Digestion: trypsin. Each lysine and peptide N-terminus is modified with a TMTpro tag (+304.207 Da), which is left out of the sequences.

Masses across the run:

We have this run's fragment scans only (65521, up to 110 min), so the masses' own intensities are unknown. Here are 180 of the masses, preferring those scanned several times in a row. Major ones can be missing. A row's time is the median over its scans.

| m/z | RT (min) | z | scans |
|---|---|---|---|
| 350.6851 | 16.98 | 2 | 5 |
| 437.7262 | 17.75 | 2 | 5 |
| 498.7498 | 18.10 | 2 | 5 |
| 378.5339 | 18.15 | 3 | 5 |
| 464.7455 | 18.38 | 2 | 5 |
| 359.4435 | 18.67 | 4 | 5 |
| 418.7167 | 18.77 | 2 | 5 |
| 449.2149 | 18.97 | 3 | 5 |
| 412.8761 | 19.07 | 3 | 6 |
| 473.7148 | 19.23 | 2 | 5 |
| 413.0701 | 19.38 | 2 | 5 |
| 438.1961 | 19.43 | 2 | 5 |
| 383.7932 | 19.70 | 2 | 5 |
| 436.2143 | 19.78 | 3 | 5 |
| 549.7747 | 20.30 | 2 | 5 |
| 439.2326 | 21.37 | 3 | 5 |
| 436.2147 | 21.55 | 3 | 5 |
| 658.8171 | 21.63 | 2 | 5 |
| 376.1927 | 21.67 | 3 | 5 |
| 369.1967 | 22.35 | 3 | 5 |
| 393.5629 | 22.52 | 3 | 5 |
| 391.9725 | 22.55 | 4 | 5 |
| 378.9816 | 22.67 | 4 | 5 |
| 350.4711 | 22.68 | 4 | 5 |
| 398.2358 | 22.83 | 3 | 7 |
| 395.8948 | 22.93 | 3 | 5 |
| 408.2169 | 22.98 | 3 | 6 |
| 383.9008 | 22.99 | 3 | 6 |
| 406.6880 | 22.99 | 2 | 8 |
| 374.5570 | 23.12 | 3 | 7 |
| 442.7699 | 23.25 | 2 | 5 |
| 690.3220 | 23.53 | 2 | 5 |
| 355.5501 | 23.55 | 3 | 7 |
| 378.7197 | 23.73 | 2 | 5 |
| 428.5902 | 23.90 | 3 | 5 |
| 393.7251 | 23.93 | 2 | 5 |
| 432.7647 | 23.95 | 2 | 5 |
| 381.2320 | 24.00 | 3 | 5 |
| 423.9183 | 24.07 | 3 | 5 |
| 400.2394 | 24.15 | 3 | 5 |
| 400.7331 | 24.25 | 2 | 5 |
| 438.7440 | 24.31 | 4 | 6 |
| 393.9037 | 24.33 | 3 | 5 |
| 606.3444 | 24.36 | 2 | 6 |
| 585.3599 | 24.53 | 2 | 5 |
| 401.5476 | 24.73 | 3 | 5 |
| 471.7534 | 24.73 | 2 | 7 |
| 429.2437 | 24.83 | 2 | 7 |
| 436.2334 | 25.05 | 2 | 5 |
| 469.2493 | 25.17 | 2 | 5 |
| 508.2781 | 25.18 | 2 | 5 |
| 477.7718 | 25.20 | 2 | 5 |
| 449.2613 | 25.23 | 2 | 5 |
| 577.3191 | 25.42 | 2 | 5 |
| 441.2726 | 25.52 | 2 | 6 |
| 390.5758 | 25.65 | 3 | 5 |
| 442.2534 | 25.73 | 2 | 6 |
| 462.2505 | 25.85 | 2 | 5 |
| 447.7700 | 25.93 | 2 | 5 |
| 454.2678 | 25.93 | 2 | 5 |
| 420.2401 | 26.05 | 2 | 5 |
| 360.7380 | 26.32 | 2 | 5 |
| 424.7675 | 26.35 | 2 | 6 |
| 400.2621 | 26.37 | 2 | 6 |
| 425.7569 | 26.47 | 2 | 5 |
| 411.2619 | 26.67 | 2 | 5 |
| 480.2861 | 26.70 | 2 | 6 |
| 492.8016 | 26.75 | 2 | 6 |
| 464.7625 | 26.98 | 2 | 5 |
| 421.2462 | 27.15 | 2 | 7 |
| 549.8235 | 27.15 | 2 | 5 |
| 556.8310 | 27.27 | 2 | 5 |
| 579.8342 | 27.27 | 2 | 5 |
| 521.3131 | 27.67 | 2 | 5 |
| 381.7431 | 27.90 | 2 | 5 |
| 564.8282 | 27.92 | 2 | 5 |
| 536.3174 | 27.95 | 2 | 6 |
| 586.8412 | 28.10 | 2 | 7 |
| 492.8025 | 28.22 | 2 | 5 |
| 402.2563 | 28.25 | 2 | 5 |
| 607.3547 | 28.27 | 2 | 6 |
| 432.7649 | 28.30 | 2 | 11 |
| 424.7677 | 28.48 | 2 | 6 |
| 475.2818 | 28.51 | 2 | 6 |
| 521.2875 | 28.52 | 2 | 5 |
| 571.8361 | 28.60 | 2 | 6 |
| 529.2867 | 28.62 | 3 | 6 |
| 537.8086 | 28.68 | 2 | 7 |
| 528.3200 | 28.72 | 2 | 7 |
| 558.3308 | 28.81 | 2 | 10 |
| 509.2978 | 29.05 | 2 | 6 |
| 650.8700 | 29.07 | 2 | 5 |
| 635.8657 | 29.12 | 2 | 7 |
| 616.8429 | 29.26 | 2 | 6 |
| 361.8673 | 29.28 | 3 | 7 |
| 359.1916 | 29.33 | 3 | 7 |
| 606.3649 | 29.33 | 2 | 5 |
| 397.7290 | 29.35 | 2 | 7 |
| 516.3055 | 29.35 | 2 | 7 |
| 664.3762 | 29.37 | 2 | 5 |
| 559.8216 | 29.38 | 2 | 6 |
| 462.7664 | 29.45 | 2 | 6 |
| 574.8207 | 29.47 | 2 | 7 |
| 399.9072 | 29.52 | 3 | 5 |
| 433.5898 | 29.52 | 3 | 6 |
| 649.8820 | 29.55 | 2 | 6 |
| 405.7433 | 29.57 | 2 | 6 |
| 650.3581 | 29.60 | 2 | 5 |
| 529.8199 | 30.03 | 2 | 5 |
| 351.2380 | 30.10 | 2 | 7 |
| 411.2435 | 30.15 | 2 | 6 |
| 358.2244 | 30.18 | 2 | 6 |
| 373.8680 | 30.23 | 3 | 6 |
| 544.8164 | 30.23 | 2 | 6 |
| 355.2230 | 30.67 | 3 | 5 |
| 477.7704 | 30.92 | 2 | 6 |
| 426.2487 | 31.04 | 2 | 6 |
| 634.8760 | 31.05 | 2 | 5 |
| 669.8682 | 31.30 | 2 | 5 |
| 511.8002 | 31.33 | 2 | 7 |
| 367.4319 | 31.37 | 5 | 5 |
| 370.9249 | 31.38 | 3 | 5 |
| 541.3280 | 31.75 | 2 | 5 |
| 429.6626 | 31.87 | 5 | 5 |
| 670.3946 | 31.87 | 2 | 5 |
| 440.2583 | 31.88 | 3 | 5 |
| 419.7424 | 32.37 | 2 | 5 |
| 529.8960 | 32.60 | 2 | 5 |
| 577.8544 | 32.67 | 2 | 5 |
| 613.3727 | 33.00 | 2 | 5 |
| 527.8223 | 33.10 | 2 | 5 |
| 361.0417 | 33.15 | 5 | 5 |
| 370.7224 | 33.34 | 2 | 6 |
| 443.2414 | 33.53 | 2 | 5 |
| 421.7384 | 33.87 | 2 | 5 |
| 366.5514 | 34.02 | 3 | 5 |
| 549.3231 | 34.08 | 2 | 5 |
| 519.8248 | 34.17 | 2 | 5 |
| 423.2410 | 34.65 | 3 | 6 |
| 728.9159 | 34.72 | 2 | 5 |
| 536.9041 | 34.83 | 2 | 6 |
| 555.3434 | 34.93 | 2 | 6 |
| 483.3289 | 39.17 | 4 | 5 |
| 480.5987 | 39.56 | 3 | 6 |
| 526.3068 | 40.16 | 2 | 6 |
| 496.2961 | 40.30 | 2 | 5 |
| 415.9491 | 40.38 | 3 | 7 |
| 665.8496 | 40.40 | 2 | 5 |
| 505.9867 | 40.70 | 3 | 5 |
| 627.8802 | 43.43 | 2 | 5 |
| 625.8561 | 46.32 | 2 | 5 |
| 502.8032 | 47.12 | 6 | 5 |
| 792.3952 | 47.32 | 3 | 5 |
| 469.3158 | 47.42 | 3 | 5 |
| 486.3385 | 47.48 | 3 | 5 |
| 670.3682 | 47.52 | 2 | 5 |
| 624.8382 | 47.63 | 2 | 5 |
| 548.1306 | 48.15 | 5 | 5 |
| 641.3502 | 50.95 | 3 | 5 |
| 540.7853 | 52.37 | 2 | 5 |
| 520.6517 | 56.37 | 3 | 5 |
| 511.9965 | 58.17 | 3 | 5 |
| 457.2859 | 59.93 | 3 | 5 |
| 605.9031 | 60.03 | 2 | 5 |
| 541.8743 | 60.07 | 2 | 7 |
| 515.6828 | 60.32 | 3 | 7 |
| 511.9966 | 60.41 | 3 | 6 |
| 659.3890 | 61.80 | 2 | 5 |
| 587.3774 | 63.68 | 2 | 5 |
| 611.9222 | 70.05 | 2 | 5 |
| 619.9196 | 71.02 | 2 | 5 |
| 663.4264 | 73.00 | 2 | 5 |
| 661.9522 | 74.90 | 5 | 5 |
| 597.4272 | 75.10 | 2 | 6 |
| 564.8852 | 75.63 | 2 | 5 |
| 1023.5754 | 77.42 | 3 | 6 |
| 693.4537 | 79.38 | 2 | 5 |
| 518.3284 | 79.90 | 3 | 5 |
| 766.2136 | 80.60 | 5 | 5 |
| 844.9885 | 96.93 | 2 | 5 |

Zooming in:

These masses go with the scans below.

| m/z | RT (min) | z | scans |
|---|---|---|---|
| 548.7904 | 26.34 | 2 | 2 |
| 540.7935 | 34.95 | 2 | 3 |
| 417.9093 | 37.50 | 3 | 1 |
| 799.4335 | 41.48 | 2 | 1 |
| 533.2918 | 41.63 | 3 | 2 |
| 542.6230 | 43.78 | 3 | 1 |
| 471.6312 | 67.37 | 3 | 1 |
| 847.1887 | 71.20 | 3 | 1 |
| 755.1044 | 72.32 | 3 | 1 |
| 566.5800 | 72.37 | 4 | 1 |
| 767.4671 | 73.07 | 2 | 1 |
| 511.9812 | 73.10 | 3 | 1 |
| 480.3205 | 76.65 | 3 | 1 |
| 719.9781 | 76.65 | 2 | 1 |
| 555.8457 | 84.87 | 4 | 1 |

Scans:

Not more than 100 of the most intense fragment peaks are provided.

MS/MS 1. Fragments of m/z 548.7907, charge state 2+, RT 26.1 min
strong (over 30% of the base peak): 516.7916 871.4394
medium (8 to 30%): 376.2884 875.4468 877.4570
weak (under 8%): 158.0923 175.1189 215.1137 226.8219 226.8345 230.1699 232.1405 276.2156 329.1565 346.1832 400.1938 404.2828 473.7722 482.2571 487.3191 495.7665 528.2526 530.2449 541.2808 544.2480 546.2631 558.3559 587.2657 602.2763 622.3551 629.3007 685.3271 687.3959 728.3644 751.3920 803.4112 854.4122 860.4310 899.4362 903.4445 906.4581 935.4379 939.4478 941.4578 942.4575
Best hit: VM(ox)AENGR
Reliability: 0.99
Other possibilities: -
Labelled peaks: y1 (175.1189), y2 (232.1405), y3 (346.1832), y5 (546.2631), b1 (404.2828), b3 (622.3551), b4 (751.3920), y1-NH3 (158.0923), y2-NH3 (215.1137), y3-NH3 (329.1565), y5-H2O (528.2526), y6-CH4SO (629.3007), b2-CH4SO (487.3191), b3-CH4SO (558.3559), b4-CH4SO (687.3959), a1 (376.2884), precursor-CH4SO^2 (516.7916)

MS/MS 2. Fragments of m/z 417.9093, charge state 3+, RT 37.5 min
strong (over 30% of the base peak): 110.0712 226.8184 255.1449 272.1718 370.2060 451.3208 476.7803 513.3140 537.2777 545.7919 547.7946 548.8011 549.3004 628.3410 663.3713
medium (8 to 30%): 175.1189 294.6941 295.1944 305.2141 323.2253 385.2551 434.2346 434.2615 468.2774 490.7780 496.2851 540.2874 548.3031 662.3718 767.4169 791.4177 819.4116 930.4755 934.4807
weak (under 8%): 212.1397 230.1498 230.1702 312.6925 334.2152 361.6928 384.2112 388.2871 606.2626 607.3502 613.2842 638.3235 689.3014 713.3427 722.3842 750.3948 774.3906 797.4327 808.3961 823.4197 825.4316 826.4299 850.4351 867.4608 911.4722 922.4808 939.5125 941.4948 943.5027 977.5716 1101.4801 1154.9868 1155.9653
Best hit: YRDQLPR
Reliability: 0.99
Other possibilities: -
Labelled peaks: y1 (175.1189), y2 (272.1718), y3 (385.2551), y4 (513.3140), y5 (628.3410), b1 (468.2774), b2^2 (312.6925), b3^2 (370.2060), b4 (867.4608), b4^2 (434.2346), b5^2 (490.7780), y2-NH3 (255.1449), y4-NH3 (496.2851), y6-NH3 (767.4169), y6-NH3^2 (384.2112), b2-NH3 (607.3502), b3-NH3 (722.3842), b3-NH3^2 (361.6928), b4-NH3 (850.4351), intact tag (305.2141)

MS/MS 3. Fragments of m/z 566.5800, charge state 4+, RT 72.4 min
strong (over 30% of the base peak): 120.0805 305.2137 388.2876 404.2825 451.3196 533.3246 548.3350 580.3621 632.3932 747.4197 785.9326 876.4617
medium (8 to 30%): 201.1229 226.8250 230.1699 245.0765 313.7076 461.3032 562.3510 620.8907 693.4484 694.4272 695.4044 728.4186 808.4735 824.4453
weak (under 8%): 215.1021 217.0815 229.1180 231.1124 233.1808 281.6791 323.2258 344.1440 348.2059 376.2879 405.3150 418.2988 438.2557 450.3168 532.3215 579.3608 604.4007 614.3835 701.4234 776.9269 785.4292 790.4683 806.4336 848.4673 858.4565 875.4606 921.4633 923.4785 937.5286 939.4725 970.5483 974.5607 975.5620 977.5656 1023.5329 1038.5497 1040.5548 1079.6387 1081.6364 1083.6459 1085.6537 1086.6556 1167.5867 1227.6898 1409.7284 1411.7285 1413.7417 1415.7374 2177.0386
Best hit: VEVDEFKDLEK
Reliability: 0.99
Other possibilities: -
Labelled peaks: y1 (451.3196), y2 (580.3621), y3 (693.4484), y4 (808.4735), y5^2 (620.8907), y6^2 (694.4272), b1 (404.2825), b2 (533.3246), b3 (632.3932), b4 (747.4197), b5 (876.4617), b6 (1023.5329), b7^2 (728.4186), b8^2 (785.9326), y2-H2O (562.3510), y2-H2O^2 (281.6791), y4-H2O (790.4683), b3-H2O (614.3835), b5-H2O (858.4565), b8-H2O^2 (776.9269), a1 (376.2879), a3 (604.4007), a5 (848.4673), internal EV-CO (201.1229), internal VD (215.1021), internal DE-CO (217.0815), internal EV (229.1180), internal DE (245.0765), internal EVD (344.1440), internal KD (548.3350), internal FKD (695.4044), internal DEFK (824.4453), Imm-F (120.0805), intact tag (305.2137)

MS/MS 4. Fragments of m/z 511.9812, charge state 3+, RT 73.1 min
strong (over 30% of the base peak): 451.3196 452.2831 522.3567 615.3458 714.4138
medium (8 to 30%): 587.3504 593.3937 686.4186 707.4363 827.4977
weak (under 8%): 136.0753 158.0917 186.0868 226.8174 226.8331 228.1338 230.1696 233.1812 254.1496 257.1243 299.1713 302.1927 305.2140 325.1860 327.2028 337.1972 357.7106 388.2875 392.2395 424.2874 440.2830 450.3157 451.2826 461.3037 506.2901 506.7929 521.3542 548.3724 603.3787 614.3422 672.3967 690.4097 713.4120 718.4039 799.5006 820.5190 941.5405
Best hit: FYVINAAK
Reliability: 0.99
Other possibilities: -
Labelled peaks: y1 (451.3196), y2 (522.3567), y3 (593.3937), y4 (707.4363), y5 (820.5190), b1 (452.2831), b2 (615.3458), b3 (714.4138), b4 (827.4977), b5 (941.5405), y4-NH3 (690.4097), a1 (424.2874), a2 (587.3504), a3 (686.4186), a4 (799.5006), internal NA-CO (158.0917), internal NA (186.0868), internal IN (228.1338), internal NAA (257.1243), internal INA (299.1713), internal VIN (327.2028), Imm-Y (136.0753), intact tag (305.2140)

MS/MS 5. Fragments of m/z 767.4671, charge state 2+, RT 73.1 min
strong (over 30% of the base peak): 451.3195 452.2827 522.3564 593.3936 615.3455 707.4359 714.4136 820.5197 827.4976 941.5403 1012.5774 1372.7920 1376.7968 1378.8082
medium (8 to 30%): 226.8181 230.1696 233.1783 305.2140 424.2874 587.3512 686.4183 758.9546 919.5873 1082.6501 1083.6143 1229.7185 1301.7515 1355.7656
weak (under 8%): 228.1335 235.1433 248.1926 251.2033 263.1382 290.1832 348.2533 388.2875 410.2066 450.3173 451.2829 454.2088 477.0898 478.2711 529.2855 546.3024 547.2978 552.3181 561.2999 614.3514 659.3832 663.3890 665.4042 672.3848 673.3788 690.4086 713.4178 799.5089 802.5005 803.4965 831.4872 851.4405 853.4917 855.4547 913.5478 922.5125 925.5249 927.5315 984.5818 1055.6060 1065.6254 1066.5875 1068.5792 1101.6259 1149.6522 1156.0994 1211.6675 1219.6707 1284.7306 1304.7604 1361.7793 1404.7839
The same neutral mass as scan 4, in a different charge state and at about the same time. Shared peaks include that scan's b3, b4, b5, y1, y2, y3, y4 and y5.
Best hit: FYVINAAK
Reliability: 0.99
Other possibilities: -
Labelled peaks: y1 (451.3195), y2 (522.3564), y3 (593.3936), y4 (707.4359), y5 (820.5197), y6 (919.5873), y7 (1082.6501), b1 (452.2827), b2 (615.3455), b3 (714.4136), b4 (827.4976), b5 (941.5403), b6 (1012.5774), b7 (1083.6143), y4-NH3 (690.4086), y5-NH3 (803.4965), b7-NH3 (1066.5875), a1 (424.2874), a2 (587.3512), a3 (686.4183), a5 (913.5478), a6 (984.5818), precursor-NH3^2 (758.9546), internal IN (228.1335), internal YV-CO (235.1433), internal YV (263.1382), intact tag (305.2140)

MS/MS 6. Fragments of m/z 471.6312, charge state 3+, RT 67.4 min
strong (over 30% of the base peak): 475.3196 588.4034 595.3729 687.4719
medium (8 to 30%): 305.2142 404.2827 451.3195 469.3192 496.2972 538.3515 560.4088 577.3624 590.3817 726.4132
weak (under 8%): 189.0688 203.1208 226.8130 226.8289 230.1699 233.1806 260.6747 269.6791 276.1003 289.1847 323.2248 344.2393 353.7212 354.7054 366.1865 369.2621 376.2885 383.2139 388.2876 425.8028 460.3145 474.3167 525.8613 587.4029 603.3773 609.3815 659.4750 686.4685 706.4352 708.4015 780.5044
Best hit: VAIVMGSK
Reliability: 0.99
Other possibilities: -
Labelled peaks: y1 (451.3195), y2 (538.3515), y2^2 (269.6791), y3 (595.3729), y4 (726.4132), b1 (404.2827), b2 (475.3196), b3 (588.4034), b4 (687.4719), y2-H2O^2 (260.6747), y3-H2O (577.3624), y3-H2O^2 (289.1847), y4-H2O (708.4015), y4-H2O^2 (354.7054), y7-H2O^2 (496.2972), a1 (376.2885), a3 (560.4088), a4 (659.4750), internal MG (189.0688), internal MGS (276.1003), intact tag (305.2142)

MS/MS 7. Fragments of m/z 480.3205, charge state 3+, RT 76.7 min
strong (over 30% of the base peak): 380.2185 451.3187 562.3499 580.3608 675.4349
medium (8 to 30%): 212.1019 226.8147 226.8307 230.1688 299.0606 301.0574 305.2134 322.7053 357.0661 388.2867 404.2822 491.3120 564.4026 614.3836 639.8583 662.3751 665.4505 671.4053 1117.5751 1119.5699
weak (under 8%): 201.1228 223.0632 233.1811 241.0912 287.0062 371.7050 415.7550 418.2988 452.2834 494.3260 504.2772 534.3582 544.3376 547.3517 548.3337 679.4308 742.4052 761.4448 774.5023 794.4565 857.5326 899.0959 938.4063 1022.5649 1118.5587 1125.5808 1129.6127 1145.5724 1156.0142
Best hit: VSALVTLK
Reliability: 0.99
Other possibilities: -
Labelled peaks: y1 (451.3187), y2 (564.4026), y3 (665.4505), b1 (404.2822), b2 (491.3120), b3 (562.3499), b4 (675.4349), b5 (774.5023), b3-H2O (544.3376), b6-H2O (857.5326), a3 (534.3582), internal VT (201.1228), intact tag (305.2134)

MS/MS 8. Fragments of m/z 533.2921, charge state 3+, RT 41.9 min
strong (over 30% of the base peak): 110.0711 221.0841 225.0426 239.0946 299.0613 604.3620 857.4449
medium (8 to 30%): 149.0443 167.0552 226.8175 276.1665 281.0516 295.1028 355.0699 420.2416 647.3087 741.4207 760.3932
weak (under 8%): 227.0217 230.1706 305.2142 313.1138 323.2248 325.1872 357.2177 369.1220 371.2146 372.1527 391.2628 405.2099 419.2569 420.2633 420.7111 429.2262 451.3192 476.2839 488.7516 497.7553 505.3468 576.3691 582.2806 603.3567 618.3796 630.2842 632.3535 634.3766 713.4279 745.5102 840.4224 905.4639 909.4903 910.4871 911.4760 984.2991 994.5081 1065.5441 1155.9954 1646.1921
Best hit: DIAHPLNQETR
Reliability: 0.99
Other possibilities: -
Labelled peaks: y2 (276.1665), y3 (405.2099), y5 (647.3087), y6 (760.3932), y7 (857.4449), y7^2 (429.2262), y8 (994.5081), y8^2 (497.7553), y9 (1065.5441), b1 (420.2416), b3 (604.3620), b4 (741.4207), b4^2 (371.2146), b6^2 (476.2839), y5-NH3 (630.2842), y7-NH3 (840.4224), y7-NH3^2 (420.7111), y8-H2O^2 (488.7516), a3 (576.3691), a4 (713.4279), internal PLN (325.1872), internal NQE (372.1527), Imm-H (110.0711), intact tag (305.2142)

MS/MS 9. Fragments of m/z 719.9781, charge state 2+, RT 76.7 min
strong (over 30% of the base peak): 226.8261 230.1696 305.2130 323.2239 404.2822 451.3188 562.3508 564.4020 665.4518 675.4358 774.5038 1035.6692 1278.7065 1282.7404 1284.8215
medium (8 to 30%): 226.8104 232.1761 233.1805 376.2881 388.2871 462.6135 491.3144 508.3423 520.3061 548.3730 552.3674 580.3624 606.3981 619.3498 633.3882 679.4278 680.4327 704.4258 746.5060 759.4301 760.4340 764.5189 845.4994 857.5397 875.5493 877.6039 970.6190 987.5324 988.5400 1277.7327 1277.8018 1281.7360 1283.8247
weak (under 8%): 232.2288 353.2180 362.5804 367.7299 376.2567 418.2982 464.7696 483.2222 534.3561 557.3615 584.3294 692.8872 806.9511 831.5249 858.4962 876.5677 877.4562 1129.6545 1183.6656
Same neutral mass as scan 7, at another charge and at about the same time. Recurring here: scan 7's b1, b2, b3, b4, b5, y1, y2 and y3.
Best hit: VSALVTLK
Reliability: 0.99
Other possibilities: -
Labelled peaks: y1 (451.3188), y2 (564.4020), y3 (665.4518), y4 (764.5189), y5 (877.6039), y7 (1035.6692), b1 (404.2822), b2 (491.3144), b3 (562.3508), b4 (675.4358), b5 (774.5038), b6 (875.5493), y4-H2O (746.5060), b6-H2O (857.5397), b7-H2O (970.6190), a1 (376.2881), a3 (534.3561), intact tag (305.2130)

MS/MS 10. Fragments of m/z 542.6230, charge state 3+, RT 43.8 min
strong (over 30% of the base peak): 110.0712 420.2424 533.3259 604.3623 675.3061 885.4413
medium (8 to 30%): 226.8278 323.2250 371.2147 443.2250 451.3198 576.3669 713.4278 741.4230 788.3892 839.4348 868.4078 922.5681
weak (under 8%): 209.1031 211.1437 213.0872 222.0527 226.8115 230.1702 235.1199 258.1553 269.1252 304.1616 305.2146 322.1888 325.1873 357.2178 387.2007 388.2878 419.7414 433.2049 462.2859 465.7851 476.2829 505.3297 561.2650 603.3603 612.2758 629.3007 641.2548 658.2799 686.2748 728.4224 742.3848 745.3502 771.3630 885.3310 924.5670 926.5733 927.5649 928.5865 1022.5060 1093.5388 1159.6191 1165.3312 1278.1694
Compared with scan 8, the neutral mass is about 27.99 Da heavier. Recurring here: that scan's b1, b3, b4, b4^2 and b6^2. Moved by the same mass: that scan's y2 to 304.1616, y3 to 433.2049, y5 to 675.3061, y6 to 788.3892, y7 to 885.4413.
Best hit: DIAHPLNQET(fo)R
Reliability: 0.90
Other possibilities: -
Labelled peaks: y2 (304.1616), y3 (433.2049), y4 (561.2650), y5 (675.3061), y6 (788.3892), y7 (885.4413), y7^2 (443.2250), y8 (1022.5060), y9 (1093.5388), b1 (420.2424), b2 (533.3259), b3 (604.3623), b4 (741.4230), b4^2 (371.2147), b5^2 (419.7414), b6^2 (476.2829), y5-NH3 (658.2799), y6-NH3 (771.3630), a2 (505.3297), a3 (576.3669), a4 (713.4278), internal AH (209.1031), internal PL (211.1437), internal HP (235.1199), internal IAH (322.1888), internal PLN (325.1873), Imm-H (110.0712), intact tag (305.2146)

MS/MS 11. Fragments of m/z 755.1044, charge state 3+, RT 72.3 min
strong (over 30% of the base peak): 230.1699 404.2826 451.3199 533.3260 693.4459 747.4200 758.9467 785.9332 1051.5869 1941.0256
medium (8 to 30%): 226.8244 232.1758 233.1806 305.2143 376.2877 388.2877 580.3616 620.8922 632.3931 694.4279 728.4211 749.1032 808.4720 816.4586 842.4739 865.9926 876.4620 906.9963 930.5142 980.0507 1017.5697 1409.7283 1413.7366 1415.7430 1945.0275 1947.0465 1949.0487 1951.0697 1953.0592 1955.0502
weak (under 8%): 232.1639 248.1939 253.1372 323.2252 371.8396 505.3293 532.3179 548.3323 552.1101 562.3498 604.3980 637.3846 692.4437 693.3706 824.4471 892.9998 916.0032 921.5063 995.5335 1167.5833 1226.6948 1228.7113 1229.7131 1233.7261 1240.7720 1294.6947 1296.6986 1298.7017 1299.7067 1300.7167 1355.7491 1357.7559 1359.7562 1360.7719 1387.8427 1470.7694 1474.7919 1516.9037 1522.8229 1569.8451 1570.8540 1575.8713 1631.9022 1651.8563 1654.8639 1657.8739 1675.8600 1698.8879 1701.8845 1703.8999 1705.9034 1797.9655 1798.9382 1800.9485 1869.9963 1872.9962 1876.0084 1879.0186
Same neutral mass as scan 3, at another charge and at about the same time. The peaks in common include that scan's b7^2, b8^2, y1, y2, y3, y4, y5^2 and y6^2.
Best hit: VEVDEFKDLEK
Reliability: 0.99
Other possibilities: -
Labelled peaks: y1 (451.3199), y2 (580.3616), y3 (693.4459), y4 (808.4720), y5 (1240.7720), y5^2 (620.8922), y6 (1387.8427), y6^2 (694.4279), y7^2 (758.9467), y8 (1631.9022), y8^2 (816.4586), y9^2 (865.9926), y10^2 (930.5142), b1 (404.2826), b2 (533.3260), b3 (632.3931), b4 (747.4200), b5 (876.4620), b7^2 (728.4211), b8 (1570.8540), b8^2 (785.9332), b9^2 (842.4739), b10^2 (906.9963), y2-H2O (562.3498), y10-H2O^2 (921.5063), a1 (376.2877), a2 (505.3293), a3 (604.3980), precursor-H2O^3 (749.1032), internal KD (548.3323), internal DEFK (824.4471), intact tag (305.2143)

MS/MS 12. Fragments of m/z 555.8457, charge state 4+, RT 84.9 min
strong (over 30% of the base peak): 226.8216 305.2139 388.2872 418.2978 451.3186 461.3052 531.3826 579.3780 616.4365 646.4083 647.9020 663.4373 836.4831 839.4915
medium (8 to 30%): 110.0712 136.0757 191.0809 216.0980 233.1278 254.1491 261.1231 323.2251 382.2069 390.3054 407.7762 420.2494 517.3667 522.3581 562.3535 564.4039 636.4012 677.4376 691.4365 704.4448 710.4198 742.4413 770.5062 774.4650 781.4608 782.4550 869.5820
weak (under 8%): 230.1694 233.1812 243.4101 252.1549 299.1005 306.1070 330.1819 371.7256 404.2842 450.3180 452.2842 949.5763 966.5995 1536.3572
Best hit: ILDW(kyn)IKPYQK
Reliability: 0.90
Other possibilities: -
Labelled peaks: y1 (451.3186), y2 (579.3780), y3 (742.4413), y3^2 (371.7256), y4 (839.4915), y4^2 (420.2494), y5^2 (636.4012), b1 (418.2978), b2 (531.3826), b3 (646.4083), b4 (836.4831), b6^2 (691.4365), y2-NH3 (562.3535), a1 (390.3054), Imm-Y (136.0757), intact tag (305.2139)

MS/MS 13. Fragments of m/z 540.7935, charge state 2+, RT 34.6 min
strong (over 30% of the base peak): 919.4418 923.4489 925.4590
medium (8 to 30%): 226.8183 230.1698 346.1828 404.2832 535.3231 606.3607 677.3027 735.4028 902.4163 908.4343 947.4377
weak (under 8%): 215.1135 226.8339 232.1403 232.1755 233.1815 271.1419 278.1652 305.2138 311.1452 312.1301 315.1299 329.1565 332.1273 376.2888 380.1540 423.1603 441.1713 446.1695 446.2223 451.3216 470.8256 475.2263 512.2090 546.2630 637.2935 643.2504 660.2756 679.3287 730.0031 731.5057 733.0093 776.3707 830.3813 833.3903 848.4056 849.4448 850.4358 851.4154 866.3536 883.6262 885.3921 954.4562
Relative to scan 1, this peptide measures about 15.99 Da lighter. Shared peaks include scan 1's b1, y2, y3 and y5. Moved by the same mass: that scan's b3 to 606.3607, b4 to 735.4028.
Best hit: VMAENGR
Reliability: 0.98
Other possibilities: -
Labelled peaks: y2 (232.1403), y3 (346.1828), y4 (475.2263), y5 (546.2630), y6 (677.3027), b1 (404.2832), b2 (535.3231), b3 (606.3607), b4 (735.4028), b5 (849.4448), y2-NH3 (215.1135), y3-NH3 (329.1565), y6-NH3 (660.2756), a1 (376.2888), internal AEN (315.1299), internal MAE (332.1273), internal MAEN (446.1695), intact tag (305.2138)

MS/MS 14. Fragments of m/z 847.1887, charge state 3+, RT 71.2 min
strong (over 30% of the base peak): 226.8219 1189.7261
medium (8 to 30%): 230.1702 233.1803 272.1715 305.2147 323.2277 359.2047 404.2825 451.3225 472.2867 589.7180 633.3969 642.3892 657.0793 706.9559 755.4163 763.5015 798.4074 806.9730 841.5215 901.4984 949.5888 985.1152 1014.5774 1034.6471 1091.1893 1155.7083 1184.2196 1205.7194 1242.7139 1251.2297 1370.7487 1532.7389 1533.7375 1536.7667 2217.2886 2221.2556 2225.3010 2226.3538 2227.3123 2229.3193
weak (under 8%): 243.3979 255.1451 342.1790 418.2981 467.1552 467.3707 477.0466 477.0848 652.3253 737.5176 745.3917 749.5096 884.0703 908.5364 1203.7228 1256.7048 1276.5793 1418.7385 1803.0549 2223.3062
Best hit: KKNEILQMAVLSPR
Reliability: 0.99
Other possibilities: -
Labelled peaks: y2 (272.1715), y3 (359.2047), y4 (472.2867), y6 (642.3892), y8 (901.4984), y9 (1014.5774), y11 (1256.7048), y12 (1370.7487), y13 (1803.0549), b1 (737.5176), b4^2 (706.9559), b5^2 (763.5015), b7^2 (884.0703), b8^2 (949.5888), b9^2 (985.1152), b10^2 (1034.6471), b11^2 (1091.1893), y2-NH3 (255.1451), y3-NH3 (342.1790), y7-H2O (755.4163), precursor-NH3^3 (841.5215), intact tag (305.2147)

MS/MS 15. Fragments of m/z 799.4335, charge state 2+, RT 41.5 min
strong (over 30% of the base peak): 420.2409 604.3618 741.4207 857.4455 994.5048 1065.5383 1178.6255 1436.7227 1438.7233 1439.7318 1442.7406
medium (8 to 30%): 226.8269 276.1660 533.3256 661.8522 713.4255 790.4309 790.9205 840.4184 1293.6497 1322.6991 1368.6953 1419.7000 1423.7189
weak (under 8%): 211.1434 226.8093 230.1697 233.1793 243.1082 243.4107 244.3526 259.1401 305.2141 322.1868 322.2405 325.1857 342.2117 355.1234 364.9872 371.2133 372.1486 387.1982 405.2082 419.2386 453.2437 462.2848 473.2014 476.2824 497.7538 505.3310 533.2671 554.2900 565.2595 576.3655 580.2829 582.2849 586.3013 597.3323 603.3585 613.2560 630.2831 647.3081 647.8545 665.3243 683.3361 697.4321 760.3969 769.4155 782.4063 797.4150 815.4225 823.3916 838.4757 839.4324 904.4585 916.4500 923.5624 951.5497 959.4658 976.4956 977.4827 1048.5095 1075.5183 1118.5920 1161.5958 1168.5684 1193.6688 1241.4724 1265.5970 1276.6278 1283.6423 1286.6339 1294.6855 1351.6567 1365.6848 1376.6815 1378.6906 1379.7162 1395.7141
The same neutral mass as scan 8, in a different charge state and at about the same time. Shared peaks include scan 8's y2, y3, y5, y6, y7, y8, y8^2 and y9.
Best hit: DIAHPLNQETR
Reliability: 0.99
Other possibilities: -
Labelled peaks: y2 (276.1660), y3 (405.2082), y4 (533.2671), y5 (647.3081), y6 (760.3969), y7 (857.4455), y8 (994.5048), y8^2 (497.7538), y9 (1065.5383), y10 (1178.6255), b1 (420.2409), b2 (533.3256), b3 (604.3618), b4 (741.4207), b5 (838.4757), b6 (951.5497), b6^2 (476.2824), b8^2 (597.3323), b9 (1322.6991), b9^2 (661.8522), y2-NH3 (259.1401), y3-H2O (387.1982), y5-NH3 (630.2831), y7-H2O (839.4324), y7-NH3 (840.4184), y8-H2O (976.4956), y8-NH3 (977.4827), y9-NH3 (1048.5095), y10-NH3 (1161.5958), a2 (505.3310), a3 (576.3655), a4 (713.4255), a6 (923.5624), precursor-H2O^2 (790.4309), precursor-NH3^2 (790.9205), internal PL (211.1434), internal NQ (243.1082), internal IAH (322.1868), internal PLN (325.1857), internal NQE (372.1486), internal IAHP (419.2386), internal PLNQ (453.2437), internal NQET (473.2014), internal PLNQE (582.2849), internal PLNQET (683.3361), intact tag (305.2141)

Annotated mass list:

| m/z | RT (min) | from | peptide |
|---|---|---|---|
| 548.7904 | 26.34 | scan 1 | VM(ox)AENGR |
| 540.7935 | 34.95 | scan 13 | VMAENGR |
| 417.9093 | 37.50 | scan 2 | YRDQLPR |
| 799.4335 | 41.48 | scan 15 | DIAHPLNQETR |
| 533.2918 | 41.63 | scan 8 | DIAHPLNQETR |
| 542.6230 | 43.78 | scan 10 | DIAHPLNQET(fo)R |
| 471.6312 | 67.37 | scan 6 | VAIVMGSK |
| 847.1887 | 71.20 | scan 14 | KKNEILQMAVLSPR |
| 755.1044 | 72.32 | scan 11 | VEVDEFKDLEK |
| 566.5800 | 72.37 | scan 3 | VEVDEFKDLEK |
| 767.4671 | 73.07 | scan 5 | FYVINAAK |
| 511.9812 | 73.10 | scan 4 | FYVINAAK |
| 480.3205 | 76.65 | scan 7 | VSALVTLK |
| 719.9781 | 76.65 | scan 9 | VSALVTLK |
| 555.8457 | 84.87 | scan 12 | ILDW(kyn)IKPYQK |